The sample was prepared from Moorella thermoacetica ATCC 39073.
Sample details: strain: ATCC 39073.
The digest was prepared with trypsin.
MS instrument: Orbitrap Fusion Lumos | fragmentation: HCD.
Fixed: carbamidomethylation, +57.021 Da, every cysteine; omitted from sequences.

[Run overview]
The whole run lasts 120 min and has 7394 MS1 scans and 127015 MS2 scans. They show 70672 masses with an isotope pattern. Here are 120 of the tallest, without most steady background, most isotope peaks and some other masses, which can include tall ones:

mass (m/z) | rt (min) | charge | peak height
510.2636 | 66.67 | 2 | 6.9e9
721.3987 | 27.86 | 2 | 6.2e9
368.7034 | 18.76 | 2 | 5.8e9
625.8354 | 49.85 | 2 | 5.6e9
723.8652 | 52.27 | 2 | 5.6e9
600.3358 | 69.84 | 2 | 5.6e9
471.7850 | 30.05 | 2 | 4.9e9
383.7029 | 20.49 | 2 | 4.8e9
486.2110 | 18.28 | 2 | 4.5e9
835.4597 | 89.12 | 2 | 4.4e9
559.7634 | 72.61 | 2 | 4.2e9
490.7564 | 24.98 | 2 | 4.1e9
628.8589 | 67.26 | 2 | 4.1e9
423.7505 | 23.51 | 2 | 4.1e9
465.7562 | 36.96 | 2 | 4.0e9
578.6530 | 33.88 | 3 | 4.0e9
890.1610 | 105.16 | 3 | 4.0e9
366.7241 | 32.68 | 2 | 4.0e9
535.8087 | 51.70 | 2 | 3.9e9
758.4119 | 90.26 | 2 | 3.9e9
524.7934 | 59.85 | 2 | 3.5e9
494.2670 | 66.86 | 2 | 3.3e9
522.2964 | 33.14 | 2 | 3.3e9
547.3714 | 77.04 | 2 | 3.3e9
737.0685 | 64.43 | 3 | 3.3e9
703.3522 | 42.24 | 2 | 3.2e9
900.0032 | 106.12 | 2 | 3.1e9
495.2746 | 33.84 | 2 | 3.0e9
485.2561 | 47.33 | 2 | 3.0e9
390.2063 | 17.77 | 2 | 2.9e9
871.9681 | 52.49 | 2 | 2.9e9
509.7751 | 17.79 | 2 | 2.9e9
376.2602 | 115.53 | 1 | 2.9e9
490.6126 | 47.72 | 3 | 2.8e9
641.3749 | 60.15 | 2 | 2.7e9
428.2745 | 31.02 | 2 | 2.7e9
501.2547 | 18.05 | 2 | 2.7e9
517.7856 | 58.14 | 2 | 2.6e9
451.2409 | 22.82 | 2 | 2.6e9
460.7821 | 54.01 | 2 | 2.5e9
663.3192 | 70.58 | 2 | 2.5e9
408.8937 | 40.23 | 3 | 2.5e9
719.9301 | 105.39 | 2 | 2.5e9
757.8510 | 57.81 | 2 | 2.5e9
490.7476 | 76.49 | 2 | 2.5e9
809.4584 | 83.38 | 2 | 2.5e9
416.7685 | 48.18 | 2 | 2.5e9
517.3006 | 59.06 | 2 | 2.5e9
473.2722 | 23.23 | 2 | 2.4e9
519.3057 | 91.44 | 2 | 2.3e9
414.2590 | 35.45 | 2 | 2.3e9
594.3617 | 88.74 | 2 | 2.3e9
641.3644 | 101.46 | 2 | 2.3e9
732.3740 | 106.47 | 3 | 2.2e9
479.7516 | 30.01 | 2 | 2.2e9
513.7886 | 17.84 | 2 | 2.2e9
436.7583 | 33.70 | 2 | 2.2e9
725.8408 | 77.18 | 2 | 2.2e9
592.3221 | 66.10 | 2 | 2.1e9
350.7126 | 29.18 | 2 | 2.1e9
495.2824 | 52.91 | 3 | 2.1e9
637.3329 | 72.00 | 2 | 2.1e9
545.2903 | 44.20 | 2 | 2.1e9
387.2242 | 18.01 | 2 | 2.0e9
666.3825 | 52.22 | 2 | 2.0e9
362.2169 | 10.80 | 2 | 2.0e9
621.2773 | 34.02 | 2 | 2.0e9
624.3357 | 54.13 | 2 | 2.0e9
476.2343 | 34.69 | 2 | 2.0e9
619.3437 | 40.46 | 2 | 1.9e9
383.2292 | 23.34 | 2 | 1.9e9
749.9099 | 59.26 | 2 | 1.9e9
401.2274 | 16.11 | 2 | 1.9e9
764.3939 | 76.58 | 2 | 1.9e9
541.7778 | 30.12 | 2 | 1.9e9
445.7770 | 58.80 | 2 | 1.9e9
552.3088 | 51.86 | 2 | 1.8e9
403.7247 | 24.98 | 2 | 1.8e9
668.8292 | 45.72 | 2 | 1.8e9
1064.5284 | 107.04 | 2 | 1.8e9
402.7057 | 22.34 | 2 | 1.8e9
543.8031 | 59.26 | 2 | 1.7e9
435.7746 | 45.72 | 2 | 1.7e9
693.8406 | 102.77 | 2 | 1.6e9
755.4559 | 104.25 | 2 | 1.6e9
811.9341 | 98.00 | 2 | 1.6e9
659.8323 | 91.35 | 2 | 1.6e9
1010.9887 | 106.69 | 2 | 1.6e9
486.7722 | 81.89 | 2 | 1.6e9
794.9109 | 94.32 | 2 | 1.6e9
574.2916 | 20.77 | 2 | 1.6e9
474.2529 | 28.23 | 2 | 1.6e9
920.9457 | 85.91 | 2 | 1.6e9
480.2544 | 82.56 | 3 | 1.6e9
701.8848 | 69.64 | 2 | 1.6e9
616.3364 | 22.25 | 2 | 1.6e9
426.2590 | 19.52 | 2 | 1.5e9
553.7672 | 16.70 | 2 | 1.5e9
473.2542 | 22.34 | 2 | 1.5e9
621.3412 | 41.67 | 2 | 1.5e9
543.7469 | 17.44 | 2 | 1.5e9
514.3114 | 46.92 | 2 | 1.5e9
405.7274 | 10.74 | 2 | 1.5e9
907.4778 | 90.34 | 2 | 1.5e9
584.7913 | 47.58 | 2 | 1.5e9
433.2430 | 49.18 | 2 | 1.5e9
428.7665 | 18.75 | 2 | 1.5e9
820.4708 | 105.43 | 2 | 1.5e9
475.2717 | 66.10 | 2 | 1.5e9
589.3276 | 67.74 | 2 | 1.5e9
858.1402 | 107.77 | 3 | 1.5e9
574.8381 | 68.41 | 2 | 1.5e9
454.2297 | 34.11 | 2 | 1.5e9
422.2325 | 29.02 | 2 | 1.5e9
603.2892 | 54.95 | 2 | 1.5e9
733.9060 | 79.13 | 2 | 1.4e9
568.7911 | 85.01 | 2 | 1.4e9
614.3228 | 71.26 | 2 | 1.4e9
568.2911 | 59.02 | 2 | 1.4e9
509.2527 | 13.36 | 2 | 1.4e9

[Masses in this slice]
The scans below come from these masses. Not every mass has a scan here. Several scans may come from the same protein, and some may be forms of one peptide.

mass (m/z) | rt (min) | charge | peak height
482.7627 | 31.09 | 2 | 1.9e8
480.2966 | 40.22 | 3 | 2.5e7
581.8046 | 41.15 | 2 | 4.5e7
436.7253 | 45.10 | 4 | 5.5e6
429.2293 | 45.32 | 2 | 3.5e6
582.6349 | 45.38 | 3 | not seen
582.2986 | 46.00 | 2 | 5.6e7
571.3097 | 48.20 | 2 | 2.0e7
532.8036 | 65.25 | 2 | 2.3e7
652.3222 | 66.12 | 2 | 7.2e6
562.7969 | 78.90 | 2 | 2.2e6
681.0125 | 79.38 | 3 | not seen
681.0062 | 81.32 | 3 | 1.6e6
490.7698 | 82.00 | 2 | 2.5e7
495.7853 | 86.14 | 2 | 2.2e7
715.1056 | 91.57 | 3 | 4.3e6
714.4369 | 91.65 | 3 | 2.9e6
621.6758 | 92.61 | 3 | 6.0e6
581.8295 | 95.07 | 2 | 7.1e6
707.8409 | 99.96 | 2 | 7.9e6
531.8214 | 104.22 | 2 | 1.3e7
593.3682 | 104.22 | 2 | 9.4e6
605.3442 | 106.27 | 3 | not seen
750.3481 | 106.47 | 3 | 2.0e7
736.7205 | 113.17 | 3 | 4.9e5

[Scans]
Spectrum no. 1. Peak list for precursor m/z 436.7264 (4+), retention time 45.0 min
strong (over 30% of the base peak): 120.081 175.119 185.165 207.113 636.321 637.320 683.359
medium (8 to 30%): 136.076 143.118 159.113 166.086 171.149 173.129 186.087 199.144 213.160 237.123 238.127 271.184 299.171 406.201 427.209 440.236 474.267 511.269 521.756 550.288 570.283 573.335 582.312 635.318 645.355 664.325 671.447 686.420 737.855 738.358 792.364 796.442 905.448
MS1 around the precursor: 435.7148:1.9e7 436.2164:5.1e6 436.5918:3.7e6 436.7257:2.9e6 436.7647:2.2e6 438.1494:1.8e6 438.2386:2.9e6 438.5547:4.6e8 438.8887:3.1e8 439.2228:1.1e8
Hits:
  VGLFTSPHLHSYTER 99%
Protein: tetrahydrofolate synthase (Moth_0533, Q2RL26)
Peak identities: 175.119 = y1, 792.364 = y6, 905.448 = y7, 521.756 = y8^2, 570.283 = y9^2, 664.325 = y11^2, 737.855 = y12^2, 120.081 = immonium F, 136.076 = immonium Y, 738.358 = y12^2+i
Probable second peptide in the scan: LVANLITAAGAHR (3+, m/z 436.26): 213.160 = b2, 440.236 = y4, 582.312 = y6, 683.359 = y7, 796.442 = y8

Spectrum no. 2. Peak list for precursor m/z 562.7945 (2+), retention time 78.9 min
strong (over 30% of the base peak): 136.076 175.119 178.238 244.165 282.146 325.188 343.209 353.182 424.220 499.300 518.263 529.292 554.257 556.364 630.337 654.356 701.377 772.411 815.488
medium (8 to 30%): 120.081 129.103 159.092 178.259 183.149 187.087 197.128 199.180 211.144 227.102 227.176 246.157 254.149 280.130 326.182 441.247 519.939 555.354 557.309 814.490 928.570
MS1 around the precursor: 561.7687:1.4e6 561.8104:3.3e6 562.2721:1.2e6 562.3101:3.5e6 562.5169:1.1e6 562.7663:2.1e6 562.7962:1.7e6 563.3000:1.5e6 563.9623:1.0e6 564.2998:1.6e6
Hits:
  [Gln->pyro-Glu]-QGLAAATWPAR 99%
Protein: tetrahydrofolate synthase (Moth_0533, Q2RL26)
Peak identities: 175.119 = y1, 246.157 = y2, 343.209 = y3, 529.292 = y4, 630.337 = y5, 701.377 = y6, 772.411 = y7, 282.146 = b3, 353.182 = b4, 424.220 = b5, 326.182 = y3-NH3, 254.149 = a3, 325.188 = a4, 159.092 = immonium W

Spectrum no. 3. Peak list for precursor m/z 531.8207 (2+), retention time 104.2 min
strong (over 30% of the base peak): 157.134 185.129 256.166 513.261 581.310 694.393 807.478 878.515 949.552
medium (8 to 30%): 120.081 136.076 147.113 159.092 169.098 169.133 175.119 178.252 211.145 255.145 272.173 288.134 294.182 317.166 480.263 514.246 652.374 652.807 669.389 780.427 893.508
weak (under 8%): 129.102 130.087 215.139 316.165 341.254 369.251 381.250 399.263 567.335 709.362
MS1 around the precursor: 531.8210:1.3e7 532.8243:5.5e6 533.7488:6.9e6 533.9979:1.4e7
Hits:
  LAALLTWFK 99%
Protein: tetrahydrofolate synthase (Moth_0533, Q2RL26)
Peak identities: 147.113 = y1, 294.182 = y2, 480.263 = y3, 581.310 = y4, 694.393 = y5, 807.478 = y6, 878.515 = y7, 949.552 = y8, 185.129 = b2, 256.166 = b3, 369.251 = b4, 129.102 = y1-H2O, 130.087 = y1-NH3, 157.134 = a2, 341.254 = a4, 215.139 = int. LT, 288.134 = int. TW, 399.263 = int. ALLT, 120.081 = immonium F, 159.092 = immonium W

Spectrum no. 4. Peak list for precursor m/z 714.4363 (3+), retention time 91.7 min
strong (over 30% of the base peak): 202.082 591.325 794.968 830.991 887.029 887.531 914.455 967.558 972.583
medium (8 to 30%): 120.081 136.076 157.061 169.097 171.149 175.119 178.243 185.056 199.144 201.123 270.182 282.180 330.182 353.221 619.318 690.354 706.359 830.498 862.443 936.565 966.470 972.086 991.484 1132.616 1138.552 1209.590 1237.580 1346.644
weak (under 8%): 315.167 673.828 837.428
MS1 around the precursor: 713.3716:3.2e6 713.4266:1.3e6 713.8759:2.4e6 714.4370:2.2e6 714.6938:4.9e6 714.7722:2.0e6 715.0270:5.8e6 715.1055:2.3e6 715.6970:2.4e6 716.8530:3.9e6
Hits:
  VVAVLAPLAAAVIVTRPNNPR 90%
Protein: tetrahydrofolate synthase (Moth_0533, Q2RL26)
Peak identities: 175.119 = y1, 794.968 = y15^2, 887.029 = y17^2, 936.565 = y18^2, 972.086 = y19^2, 199.144 = b2, 270.182 = b3, 837.428 = y7-NH3, 171.149 = a2, 282.180 = int. LAP, 353.221 = int. APLA, 887.531 = y17^2+i, 972.583 = y19^2+i
Probable second peptide in the scan: SNIPALAEHAFEGVDPTFAR (3+, m/z 714.69): 202.082 = b2, 315.167 = b3, 591.325 = y5, 862.443 = y8, 991.484 = y9, 1138.552 = y10, 1209.590 = y11, 1346.644 = y12

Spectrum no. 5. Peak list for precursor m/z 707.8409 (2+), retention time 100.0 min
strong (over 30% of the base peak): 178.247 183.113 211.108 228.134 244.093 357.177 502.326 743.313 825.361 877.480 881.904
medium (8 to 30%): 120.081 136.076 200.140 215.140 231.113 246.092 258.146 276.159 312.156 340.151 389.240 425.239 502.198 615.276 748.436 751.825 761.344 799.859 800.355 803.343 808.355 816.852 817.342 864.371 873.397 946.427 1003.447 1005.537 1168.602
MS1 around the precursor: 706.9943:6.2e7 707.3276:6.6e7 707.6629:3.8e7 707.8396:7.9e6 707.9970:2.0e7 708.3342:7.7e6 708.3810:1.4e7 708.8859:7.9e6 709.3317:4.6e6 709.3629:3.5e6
Hits:
  MNYQEALEFLR selected as M+1 45%
  MN[Deamidated]YQEALEFLR 20%
Protein: tetrahydrofolate synthase (Moth_0533, Q2RL26), if the peptide is right
Peak identities (top candidate): 748.436 = y6, 877.480 = y7, 1005.537 = y8, 1168.602 = y9, 246.092 = b2, 120.081 = immonium F, 136.076 = immonium Y

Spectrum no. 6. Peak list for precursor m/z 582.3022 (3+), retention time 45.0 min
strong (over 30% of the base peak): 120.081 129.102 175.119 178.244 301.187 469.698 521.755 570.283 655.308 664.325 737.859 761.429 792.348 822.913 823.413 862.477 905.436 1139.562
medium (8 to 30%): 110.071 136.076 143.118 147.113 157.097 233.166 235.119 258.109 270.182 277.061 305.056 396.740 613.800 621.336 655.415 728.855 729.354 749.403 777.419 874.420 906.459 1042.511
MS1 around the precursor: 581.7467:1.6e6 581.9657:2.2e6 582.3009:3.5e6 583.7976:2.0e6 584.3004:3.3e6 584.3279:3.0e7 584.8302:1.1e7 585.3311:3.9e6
Hits:
  VGLFTSPHLHSYTER selected as M+1 99%
Protein: tetrahydrofolate synthase (Moth_0533, Q2RL26)
Peak identities: 175.119 = y1, 655.308 = y5, 905.436 = y7, 1042.511 = y8, 521.755 = y8^2, 1139.562 = y9, 570.283 = y9^2, 613.800 = y10^2, 664.325 = y11^2, 737.859 = y12^2, 822.913 = y14^2, 157.097 = b2, 270.182 = b3, 728.855 = y12-H2O^2, 729.354 = y12-NH3^2, 129.102 = a2, 235.119 = int. PH, 110.071 = immonium H, 120.081 = immonium F, 136.076 = immonium Y, 823.413 = y14^2+i

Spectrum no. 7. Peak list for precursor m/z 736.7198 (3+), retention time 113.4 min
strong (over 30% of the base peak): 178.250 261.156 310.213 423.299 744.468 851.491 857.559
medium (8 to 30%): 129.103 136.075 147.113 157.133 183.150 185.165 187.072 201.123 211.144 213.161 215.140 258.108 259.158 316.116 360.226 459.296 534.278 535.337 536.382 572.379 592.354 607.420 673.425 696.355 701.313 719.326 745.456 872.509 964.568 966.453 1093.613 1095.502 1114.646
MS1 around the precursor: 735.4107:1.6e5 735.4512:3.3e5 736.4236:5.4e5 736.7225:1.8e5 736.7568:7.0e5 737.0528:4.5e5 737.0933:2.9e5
Hits: unassigned

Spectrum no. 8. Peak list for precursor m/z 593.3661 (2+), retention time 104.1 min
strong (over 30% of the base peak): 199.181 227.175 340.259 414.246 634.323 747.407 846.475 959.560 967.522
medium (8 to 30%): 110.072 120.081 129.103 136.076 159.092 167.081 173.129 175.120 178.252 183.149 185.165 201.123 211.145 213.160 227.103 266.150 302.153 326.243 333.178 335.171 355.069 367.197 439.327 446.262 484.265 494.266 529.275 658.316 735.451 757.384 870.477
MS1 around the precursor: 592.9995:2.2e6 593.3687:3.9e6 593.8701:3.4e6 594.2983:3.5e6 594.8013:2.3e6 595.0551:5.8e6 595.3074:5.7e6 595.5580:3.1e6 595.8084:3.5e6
Hits:
  LILVLGMLADK 99%
Protein: tetrahydrofolate synthase (Moth_0533, Q2RL26)
Peak identities: 333.178 = y3, 446.262 = y4, 634.323 = y6, 747.407 = y7, 846.475 = y8, 959.560 = y9, 227.175 = b2, 340.259 = b3, 439.327 = b4, 129.103 = y1-H2O, 199.181 = a2, 185.165 = int. LV-CO, 213.160 = int. LV, 302.153 = int. LGM, 326.243 = int. ILV

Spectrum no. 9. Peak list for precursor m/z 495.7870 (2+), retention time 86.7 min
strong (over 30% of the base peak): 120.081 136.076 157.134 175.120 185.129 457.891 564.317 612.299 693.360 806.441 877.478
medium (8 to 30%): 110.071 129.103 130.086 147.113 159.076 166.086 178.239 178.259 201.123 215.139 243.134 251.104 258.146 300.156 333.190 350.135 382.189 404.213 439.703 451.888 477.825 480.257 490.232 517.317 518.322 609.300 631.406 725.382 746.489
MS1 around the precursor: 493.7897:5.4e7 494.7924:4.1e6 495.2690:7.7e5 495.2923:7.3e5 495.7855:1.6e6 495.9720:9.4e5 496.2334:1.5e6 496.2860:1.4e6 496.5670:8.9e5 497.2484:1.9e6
Hits:
  LALEEIFR 99%
Protein: tetrahydrofolate synthase (Moth_0533, Q2RL26)
Peak identities: 175.120 = y1, 564.317 = y4, 693.360 = y5, 806.441 = y6, 877.478 = y7, 185.129 = b2, 157.134 = a2, 215.139 = int. LE-CO, 243.134 = int. LE, 120.081 = immonium F

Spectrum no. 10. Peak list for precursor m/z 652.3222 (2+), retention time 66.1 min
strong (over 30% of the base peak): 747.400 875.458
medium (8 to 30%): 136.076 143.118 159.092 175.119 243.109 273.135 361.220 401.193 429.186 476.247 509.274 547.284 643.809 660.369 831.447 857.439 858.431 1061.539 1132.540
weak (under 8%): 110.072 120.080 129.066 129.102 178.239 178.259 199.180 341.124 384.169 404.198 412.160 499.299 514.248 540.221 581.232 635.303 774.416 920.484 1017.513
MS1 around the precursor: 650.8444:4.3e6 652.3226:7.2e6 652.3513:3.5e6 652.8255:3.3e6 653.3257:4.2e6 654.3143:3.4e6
Hits:
  AGNWQSLADSVR 99%
Protein: tetrahydrofolate synthase (Moth_0533, Q2RL26)
Peak identities: 175.119 = y1, 361.220 = y3, 476.247 = y4, 547.284 = y5, 660.369 = y6, 747.400 = y7, 875.458 = y8, 1061.539 = y9, 129.066 = b2, 243.109 = b3, 429.186 = b4, 858.431 = y8-NH3, 412.160 = b4-NH3, 540.221 = b5-NH3, 401.193 = a4, 643.809 = parent-NH3^2, 159.092 = immonium W

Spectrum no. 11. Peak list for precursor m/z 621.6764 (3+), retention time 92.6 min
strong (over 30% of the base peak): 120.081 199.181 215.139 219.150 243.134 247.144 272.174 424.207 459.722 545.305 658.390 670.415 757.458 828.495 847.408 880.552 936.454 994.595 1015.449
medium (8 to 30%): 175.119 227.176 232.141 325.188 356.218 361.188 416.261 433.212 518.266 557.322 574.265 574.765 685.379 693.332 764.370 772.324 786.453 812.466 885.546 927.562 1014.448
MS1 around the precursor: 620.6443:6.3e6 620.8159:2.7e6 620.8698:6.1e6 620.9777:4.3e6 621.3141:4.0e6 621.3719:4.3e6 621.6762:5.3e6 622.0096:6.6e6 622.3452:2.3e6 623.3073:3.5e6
Hits:
  HQLENAATAVAVIEAAVR 99%
Protein: tetrahydrofolate synthase (Moth_0533, Q2RL26)
Peak identities: 175.119 = y1, 416.261 = y4, 545.305 = y5, 658.390 = y6, 757.458 = y7, 828.495 = y8, 927.562 = y9, 693.332 = b6, 764.370 = b7, 433.212 = b8^2, 936.454 = b9, 518.266 = b10^2, 847.408 = b8-H2O, 424.207 = b8-H2O^2, 459.722 = b9-H2O^2

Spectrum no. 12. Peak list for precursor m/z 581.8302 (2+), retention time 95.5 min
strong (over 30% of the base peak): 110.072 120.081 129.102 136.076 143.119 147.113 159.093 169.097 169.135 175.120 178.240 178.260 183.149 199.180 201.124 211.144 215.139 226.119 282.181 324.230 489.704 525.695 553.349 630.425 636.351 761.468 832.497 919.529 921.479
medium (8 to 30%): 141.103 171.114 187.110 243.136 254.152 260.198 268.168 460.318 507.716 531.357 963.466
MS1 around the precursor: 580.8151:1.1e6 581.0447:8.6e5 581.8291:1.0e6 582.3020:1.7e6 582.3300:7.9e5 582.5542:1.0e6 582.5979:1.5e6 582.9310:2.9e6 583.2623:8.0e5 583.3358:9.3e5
Hits:
  GSVSAMVASILK 99%
Protein: tetrahydrofolate synthase (Moth_0533, Q2RL26)
Peak identities: 147.113 = y1, 260.198 = y2, 460.318 = y4, 531.357 = y5, 630.425 = y6, 761.468 = y7, 832.497 = y8, 919.529 = y9, 129.102 = y1-H2O, 226.119 = b3-H2O

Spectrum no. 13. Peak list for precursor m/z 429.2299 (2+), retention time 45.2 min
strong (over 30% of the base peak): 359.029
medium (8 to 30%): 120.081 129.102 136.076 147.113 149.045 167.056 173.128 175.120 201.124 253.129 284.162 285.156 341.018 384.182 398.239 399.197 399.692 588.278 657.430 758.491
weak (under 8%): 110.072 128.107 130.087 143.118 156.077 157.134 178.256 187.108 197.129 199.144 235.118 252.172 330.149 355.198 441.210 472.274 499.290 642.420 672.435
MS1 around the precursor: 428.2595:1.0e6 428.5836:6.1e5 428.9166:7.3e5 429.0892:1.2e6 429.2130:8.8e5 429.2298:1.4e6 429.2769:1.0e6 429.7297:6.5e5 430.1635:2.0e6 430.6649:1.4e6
Hits:
  VGLFTSPH 75%
Protein: tetrahydrofolate synthase (Moth_0533, Q2RL26), if the peptide is right
Peak identities: 156.077 = y1, 253.129 = y2, 441.210 = y4, 588.278 = y5, 235.118 = y2-H2O, 252.172 = b3-H2O, 129.102 = a2, 110.072 = immonium H, 120.081 = immonium F

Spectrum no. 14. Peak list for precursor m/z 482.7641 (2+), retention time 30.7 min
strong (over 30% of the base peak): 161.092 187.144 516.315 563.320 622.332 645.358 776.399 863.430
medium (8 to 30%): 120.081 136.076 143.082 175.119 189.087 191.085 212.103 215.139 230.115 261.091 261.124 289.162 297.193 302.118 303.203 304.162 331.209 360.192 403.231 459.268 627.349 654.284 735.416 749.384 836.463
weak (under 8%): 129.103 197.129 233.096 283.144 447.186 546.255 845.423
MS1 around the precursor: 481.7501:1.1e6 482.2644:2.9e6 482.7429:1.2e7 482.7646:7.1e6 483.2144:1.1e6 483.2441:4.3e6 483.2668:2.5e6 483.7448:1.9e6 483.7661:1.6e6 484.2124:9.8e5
Hits:
  GATLYQVGR 99%
Protein: tetrahydrofolate synthase (Moth_0533, Q2RL26)
Peak identities: 175.119 = y1, 331.209 = y3, 459.268 = y4, 622.332 = y5, 735.416 = y6, 836.463 = y7, 230.115 = b3, 212.103 = b3-H2O, 136.076 = immonium Y
Probable second peptide in the scan: TSMELVER (2+, m/z 482.74): 189.087 = b2, 304.162 = y2, 403.231 = y3, 516.315 = y4, 645.358 = y5, 776.399 = y6, 863.430 = y7

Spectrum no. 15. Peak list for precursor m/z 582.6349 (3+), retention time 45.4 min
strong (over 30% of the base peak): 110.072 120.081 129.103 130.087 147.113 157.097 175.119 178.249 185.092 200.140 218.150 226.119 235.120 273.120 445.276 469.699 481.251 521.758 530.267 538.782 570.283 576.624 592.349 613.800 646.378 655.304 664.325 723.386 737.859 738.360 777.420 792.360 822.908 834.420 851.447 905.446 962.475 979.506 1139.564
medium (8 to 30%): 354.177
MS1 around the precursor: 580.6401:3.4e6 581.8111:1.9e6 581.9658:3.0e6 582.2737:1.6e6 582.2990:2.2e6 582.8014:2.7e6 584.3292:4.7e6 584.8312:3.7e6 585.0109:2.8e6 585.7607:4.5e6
Hits:
  VGLFTSPHLHSYTER selected as M+2 99%
Protein: tetrahydrofolate synthase (Moth_0533, Q2RL26)
Peak identities: 175.119 = y1, 655.304 = y5, 792.360 = y6, 905.446 = y7, 521.758 = y8^2, 1139.564 = y9, 570.283 = y9^2, 613.800 = y10^2, 664.325 = y11^2, 737.859 = y12^2, 822.908 = y14^2, 157.097 = b2, 129.103 = a2, 110.072 = immonium H, 120.081 = immonium F, 738.360 = y12^2+i

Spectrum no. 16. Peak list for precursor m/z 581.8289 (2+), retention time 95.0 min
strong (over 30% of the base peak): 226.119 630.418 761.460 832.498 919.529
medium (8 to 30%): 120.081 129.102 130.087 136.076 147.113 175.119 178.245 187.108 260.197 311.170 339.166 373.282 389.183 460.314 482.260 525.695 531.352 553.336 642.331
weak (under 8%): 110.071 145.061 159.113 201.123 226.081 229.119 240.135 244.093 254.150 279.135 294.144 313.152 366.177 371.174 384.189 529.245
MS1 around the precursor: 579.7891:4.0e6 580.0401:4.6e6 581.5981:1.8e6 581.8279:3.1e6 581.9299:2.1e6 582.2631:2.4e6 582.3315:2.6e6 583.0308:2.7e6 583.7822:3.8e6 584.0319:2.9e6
Same precursor as scan 12. Recurring here: scan 12's y1, y2, y4, y5, y6, y7, y8 and y9.
Hits:
  GSVSAMVASILK 99%
Protein: tetrahydrofolate synthase (Moth_0533, Q2RL26)
Peak identities: 147.113 = y1, 260.197 = y2, 373.282 = y3, 460.314 = y4, 531.352 = y5, 630.418 = y6, 761.460 = y7, 832.498 = y8, 919.529 = y9, 145.061 = b2, 129.102 = y1-H2O, 130.087 = y1-NH3, 226.119 = b3-H2O, 313.152 = b4-H2O, 384.189 = b5-H2O, 159.113 = int. SV-CO, 187.108 = int. SV, 201.123 = int. SI, 389.183 = int. VSAM

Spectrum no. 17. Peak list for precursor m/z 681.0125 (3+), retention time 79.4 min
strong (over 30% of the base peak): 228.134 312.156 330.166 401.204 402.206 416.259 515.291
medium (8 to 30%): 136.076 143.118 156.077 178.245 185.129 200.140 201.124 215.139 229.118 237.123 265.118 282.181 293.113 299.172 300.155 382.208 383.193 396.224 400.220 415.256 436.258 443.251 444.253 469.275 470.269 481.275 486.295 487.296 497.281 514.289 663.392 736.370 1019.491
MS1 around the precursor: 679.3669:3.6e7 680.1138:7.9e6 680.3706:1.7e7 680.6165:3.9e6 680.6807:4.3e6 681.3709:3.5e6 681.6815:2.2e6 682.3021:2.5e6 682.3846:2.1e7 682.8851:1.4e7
Hits:
  EPMVIIDGAHNFDGAVSLR 60%
Protein: tetrahydrofolate synthase (Moth_0533, Q2RL26), if the peptide is right
Peak identities: 736.370 = y14^2

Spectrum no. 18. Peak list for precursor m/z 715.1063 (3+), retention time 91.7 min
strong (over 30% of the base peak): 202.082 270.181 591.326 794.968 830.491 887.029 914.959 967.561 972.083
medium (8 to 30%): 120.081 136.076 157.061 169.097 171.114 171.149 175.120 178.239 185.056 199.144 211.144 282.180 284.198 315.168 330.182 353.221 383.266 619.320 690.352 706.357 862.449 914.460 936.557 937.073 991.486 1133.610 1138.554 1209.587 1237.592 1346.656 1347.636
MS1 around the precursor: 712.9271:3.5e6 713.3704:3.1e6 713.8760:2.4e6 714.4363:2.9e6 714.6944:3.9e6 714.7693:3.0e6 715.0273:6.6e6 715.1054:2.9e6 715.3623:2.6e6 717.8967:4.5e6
Hits:
  VVAVLAPLAAAVIVTRPNNPR selected as M+2 90%
Protein: tetrahydrofolate synthase (Moth_0533, Q2RL26)
Peak identities: 175.120 = y1, 794.968 = y15^2, 830.491 = y16^2, 887.029 = y17^2, 936.557 = y18^2, 972.083 = y19^2, 199.144 = b2, 270.181 = b3, 171.149 = a2, 282.180 = int. LAP, 284.198 = int. AVL, 353.221 = int. APLA, 383.266 = int. VAVL

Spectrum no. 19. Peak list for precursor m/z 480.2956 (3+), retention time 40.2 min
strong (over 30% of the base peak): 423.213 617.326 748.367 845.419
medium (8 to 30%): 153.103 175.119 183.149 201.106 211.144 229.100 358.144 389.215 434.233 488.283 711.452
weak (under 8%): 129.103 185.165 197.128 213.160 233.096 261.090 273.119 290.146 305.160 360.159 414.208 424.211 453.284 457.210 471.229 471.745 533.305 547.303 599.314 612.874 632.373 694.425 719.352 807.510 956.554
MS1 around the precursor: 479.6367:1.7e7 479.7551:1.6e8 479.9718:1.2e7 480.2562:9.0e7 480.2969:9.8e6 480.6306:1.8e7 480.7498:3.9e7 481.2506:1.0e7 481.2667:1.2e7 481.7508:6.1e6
Hits:
  AGIIKPGGIVVTASR 90%
Protein: tetrahydrofolate synthase (Moth_0533, Q2RL26)
Peak identities: 175.119 = y1, 434.233 = y4, 533.305 = y5, 632.373 = y6, 956.554 = y10, 694.425 = b8, 807.510 = b9
Probable second peptide in the scan: LPMEVVDR (2+, m/z 479.75): 211.144 = b2, 290.146 = y2, 389.215 = y3, 471.229 = b4, 488.283 = y4, 617.326 = y5, 748.367 = y6, 845.419 = y7

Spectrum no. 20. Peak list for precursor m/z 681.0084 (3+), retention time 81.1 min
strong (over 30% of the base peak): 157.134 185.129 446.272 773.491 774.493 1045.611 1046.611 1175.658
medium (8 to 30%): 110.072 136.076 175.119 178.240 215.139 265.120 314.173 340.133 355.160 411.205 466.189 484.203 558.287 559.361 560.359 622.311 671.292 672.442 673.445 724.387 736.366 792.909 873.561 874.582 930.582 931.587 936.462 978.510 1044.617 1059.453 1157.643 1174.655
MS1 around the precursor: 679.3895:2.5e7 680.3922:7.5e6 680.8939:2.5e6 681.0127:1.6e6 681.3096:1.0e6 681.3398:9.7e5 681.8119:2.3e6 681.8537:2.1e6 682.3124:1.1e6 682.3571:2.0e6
Hits:
  EPMVIIDGAHNFDGAVSLR 90%
Protein: tetrahydrofolate synthase (Moth_0533, Q2RL26)
Peak identities: 175.119 = y1, 978.510 = y9, 558.287 = y10^2, 622.311 = y12^2, 736.366 = y14^2, 792.909 = y15^2, 340.133 = b3-H2O, 110.072 = immonium H

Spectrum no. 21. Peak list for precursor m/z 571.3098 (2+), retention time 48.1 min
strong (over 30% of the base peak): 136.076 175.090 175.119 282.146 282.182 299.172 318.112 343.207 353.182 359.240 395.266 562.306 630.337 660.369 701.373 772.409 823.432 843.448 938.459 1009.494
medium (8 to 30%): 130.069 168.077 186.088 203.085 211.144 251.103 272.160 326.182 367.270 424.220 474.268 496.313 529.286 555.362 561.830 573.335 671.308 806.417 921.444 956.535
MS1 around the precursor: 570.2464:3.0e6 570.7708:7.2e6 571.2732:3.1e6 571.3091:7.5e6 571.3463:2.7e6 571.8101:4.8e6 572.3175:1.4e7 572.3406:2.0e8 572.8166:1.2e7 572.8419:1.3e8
Compared with scan 2, the neutral mass is about 17.03 Da heavier. Shared peaks include scan 2's y1, y3, y4, y5, y6 and y7. Shifted by that mass: that scan's b3 to 299.172.
Hits:
  QGLAAATWPAR 99%
Protein: tetrahydrofolate synthase (Moth_0533, Q2RL26)
Peak identities: 175.119 = y1, 343.207 = y3, 529.286 = y4, 630.337 = y5, 701.373 = y6, 772.409 = y7, 843.448 = y8, 956.535 = y9, 186.088 = b2, 299.172 = b3, 326.182 = y3-NH3, 168.077 = b2-H2O, 282.146 = b3-NH3, 353.182 = b4-NH3, 424.220 = b5-NH3, 562.306 = parent-H2O^2
Probable second peptide in the scan: MADYSVDIAR (2+, m/z 570.77): 203.085 = b2, 318.112 = b3, 359.240 = y3, 474.268 = y4, 573.335 = y5, 660.369 = y6, 823.432 = y7, 938.459 = y8, 1009.494 = y9

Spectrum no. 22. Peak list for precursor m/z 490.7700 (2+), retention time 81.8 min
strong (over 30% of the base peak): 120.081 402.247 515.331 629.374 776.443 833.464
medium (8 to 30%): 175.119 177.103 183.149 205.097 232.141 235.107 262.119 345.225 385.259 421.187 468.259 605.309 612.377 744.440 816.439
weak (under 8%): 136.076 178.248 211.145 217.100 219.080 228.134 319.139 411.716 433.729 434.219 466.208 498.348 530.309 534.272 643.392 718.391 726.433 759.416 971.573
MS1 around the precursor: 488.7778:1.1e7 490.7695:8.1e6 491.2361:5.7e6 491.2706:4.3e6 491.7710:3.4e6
Hits:
  FGFNLGLGR 99%
Protein: tetrahydrofolate synthase (Moth_0533, Q2RL26)
Peak identities: 175.119 = y1, 232.141 = y2, 345.225 = y3, 402.247 = y4, 515.331 = y5, 629.374 = y6, 776.443 = y7, 833.464 = y8, 205.097 = b2, 466.208 = b4, 759.416 = y7-NH3, 816.439 = y8-NH3, 177.103 = a2, 228.134 = int. NL, 262.119 = int. FN, 319.139 = int. GFN, 120.081 = immonium F

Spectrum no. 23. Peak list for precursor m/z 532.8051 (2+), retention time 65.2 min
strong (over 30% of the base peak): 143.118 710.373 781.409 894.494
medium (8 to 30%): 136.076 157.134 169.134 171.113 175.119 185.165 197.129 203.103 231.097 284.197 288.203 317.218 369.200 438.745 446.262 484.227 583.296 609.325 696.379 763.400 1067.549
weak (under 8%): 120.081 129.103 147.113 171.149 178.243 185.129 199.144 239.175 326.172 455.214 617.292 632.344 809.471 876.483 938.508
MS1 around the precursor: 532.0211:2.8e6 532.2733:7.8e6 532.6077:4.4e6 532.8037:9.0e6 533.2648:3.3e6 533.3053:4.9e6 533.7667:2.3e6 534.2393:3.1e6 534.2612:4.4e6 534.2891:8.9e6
Hits:
  GLLATYEGLK 99%
Protein: tetrahydrofolate synthase (Moth_0533, Q2RL26)
Peak identities: 147.113 = y1, 317.218 = y3, 446.262 = y4, 609.325 = y5, 710.373 = y6, 781.409 = y7, 894.494 = y8, 171.113 = b2, 284.197 = b3, 129.103 = y1-H2O, 763.400 = y7-H2O, 876.483 = y8-H2O, 438.745 = y8-H2O^2, 143.118 = a2, 157.134 = int. LA-CO, 185.129 = int. LA, 136.076 = immonium Y
Probable second peptide in the scan: TETPVEEILVDGHR (3+, m/z 532.27): 175.119 = y1, 231.097 = b2, 369.200 = y3, 484.227 = y4, 583.296 = y5, 696.379 = y6, 938.508 = y8, 1067.549 = y9

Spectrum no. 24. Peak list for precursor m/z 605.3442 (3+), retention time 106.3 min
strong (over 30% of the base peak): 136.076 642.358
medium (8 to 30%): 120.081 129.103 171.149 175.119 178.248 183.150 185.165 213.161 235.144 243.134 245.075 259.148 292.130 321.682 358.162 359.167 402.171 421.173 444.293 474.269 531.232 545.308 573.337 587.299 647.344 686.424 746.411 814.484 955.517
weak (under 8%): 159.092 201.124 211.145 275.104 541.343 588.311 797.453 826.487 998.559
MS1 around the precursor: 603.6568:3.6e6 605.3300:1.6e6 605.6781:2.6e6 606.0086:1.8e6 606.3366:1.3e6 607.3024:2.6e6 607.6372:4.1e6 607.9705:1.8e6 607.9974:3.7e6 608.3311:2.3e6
Hits:
  YVGVVEVIEAIPAAVER 90%
Protein: tetrahydrofolate synthase (Moth_0533, Q2RL26)
Peak identities: 175.119 = y1, 474.269 = y4, 545.308 = y5, 642.358 = y6, 321.682 = y6^2, 826.487 = y8, 955.517 = y9, 647.344 = b6, 746.411 = b7, 235.144 = a2, 183.150 = int. IP-CO, 185.165 = int. VI-CO, 211.145 = int. IP, 213.161 = int. VI, 243.134 = int. IE, 136.076 = immonium Y

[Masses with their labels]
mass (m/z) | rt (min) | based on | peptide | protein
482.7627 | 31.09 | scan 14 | GATLYQVGR | tetrahydrofolate synthase (Q2RL26)
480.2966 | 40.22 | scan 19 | AGIIKPGGIVVTASR | tetrahydrofolate synthase (Q2RL26)
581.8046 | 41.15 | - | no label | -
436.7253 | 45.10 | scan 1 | VGLFTSPHLHSYTER | tetrahydrofolate synthase (Q2RL26)
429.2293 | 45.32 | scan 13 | VGLFTSPH (uncertain) | tetrahydrofolate synthase (Q2RL26), if the peptide is right
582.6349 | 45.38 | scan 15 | VGLFTSPHLHSYTER selected as M+2 | tetrahydrofolate synthase (Q2RL26)
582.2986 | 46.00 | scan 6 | VGLFTSPHLHSYTER selected as M+1 | tetrahydrofolate synthase (Q2RL26)
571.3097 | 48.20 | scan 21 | QGLAAATWPAR | tetrahydrofolate synthase (Q2RL26)
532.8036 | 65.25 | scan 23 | GLLATYEGLK | tetrahydrofolate synthase (Q2RL26)
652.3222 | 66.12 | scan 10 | AGNWQSLADSVR | tetrahydrofolate synthase (Q2RL26)
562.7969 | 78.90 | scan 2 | [Gln->pyro-Glu]-QGLAAATWPAR | tetrahydrofolate synthase (Q2RL26)
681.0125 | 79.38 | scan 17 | EPMVIIDGAHNFDGAVSLR (uncertain) | tetrahydrofolate synthase (Q2RL26), if the peptide is right
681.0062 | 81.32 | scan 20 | EPMVIIDGAHNFDGAVSLR | tetrahydrofolate synthase (Q2RL26)
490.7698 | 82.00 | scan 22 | FGFNLGLGR | tetrahydrofolate synthase (Q2RL26)
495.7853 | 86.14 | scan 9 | LALEEIFR | tetrahydrofolate synthase (Q2RL26)
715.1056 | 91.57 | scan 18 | VVAVLAPLAAAVIVTRPNNPR selected as M+2 | tetrahydrofolate synthase (Q2RL26)
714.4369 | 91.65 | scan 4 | VVAVLAPLAAAVIVTRPNNPR | tetrahydrofolate synthase (Q2RL26)
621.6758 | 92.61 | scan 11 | HQLENAATAVAVIEAAVR | tetrahydrofolate synthase (Q2RL26)
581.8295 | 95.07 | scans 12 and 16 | GSVSAMVASILK | tetrahydrofolate synthase (Q2RL26)
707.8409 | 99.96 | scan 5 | MNYQEALEFLR selected as M+1 (only a guess) | tetrahydrofolate synthase (Q2RL26), if the peptide is right
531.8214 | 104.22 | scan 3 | LAALLTWFK | tetrahydrofolate synthase (Q2RL26)
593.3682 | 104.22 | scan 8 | LILVLGMLADK | tetrahydrofolate synthase (Q2RL26)
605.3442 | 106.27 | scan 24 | YVGVVEVIEAIPAAVER | tetrahydrofolate synthase (Q2RL26)
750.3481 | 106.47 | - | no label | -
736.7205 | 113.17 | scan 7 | no label | -

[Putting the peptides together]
- Scans 1, 2, 3, 4, 6, 8, 9, 10, 11, 12, 14, 15, 16, 18, 19, 20, 21, 22, 23 and 24: 15 peptides of tetrahydrofolate synthase (Moth_0533, Q2RL26). These scans cover residues 16-24, 51-62, 68-82, 95-103, 186-200, 216-224, 244-253, 260-277, 290-300, 307-333, 337-347, 352-384 and 386-402 of its 440 residues. Scans 5, 13 and 17 may belong here too.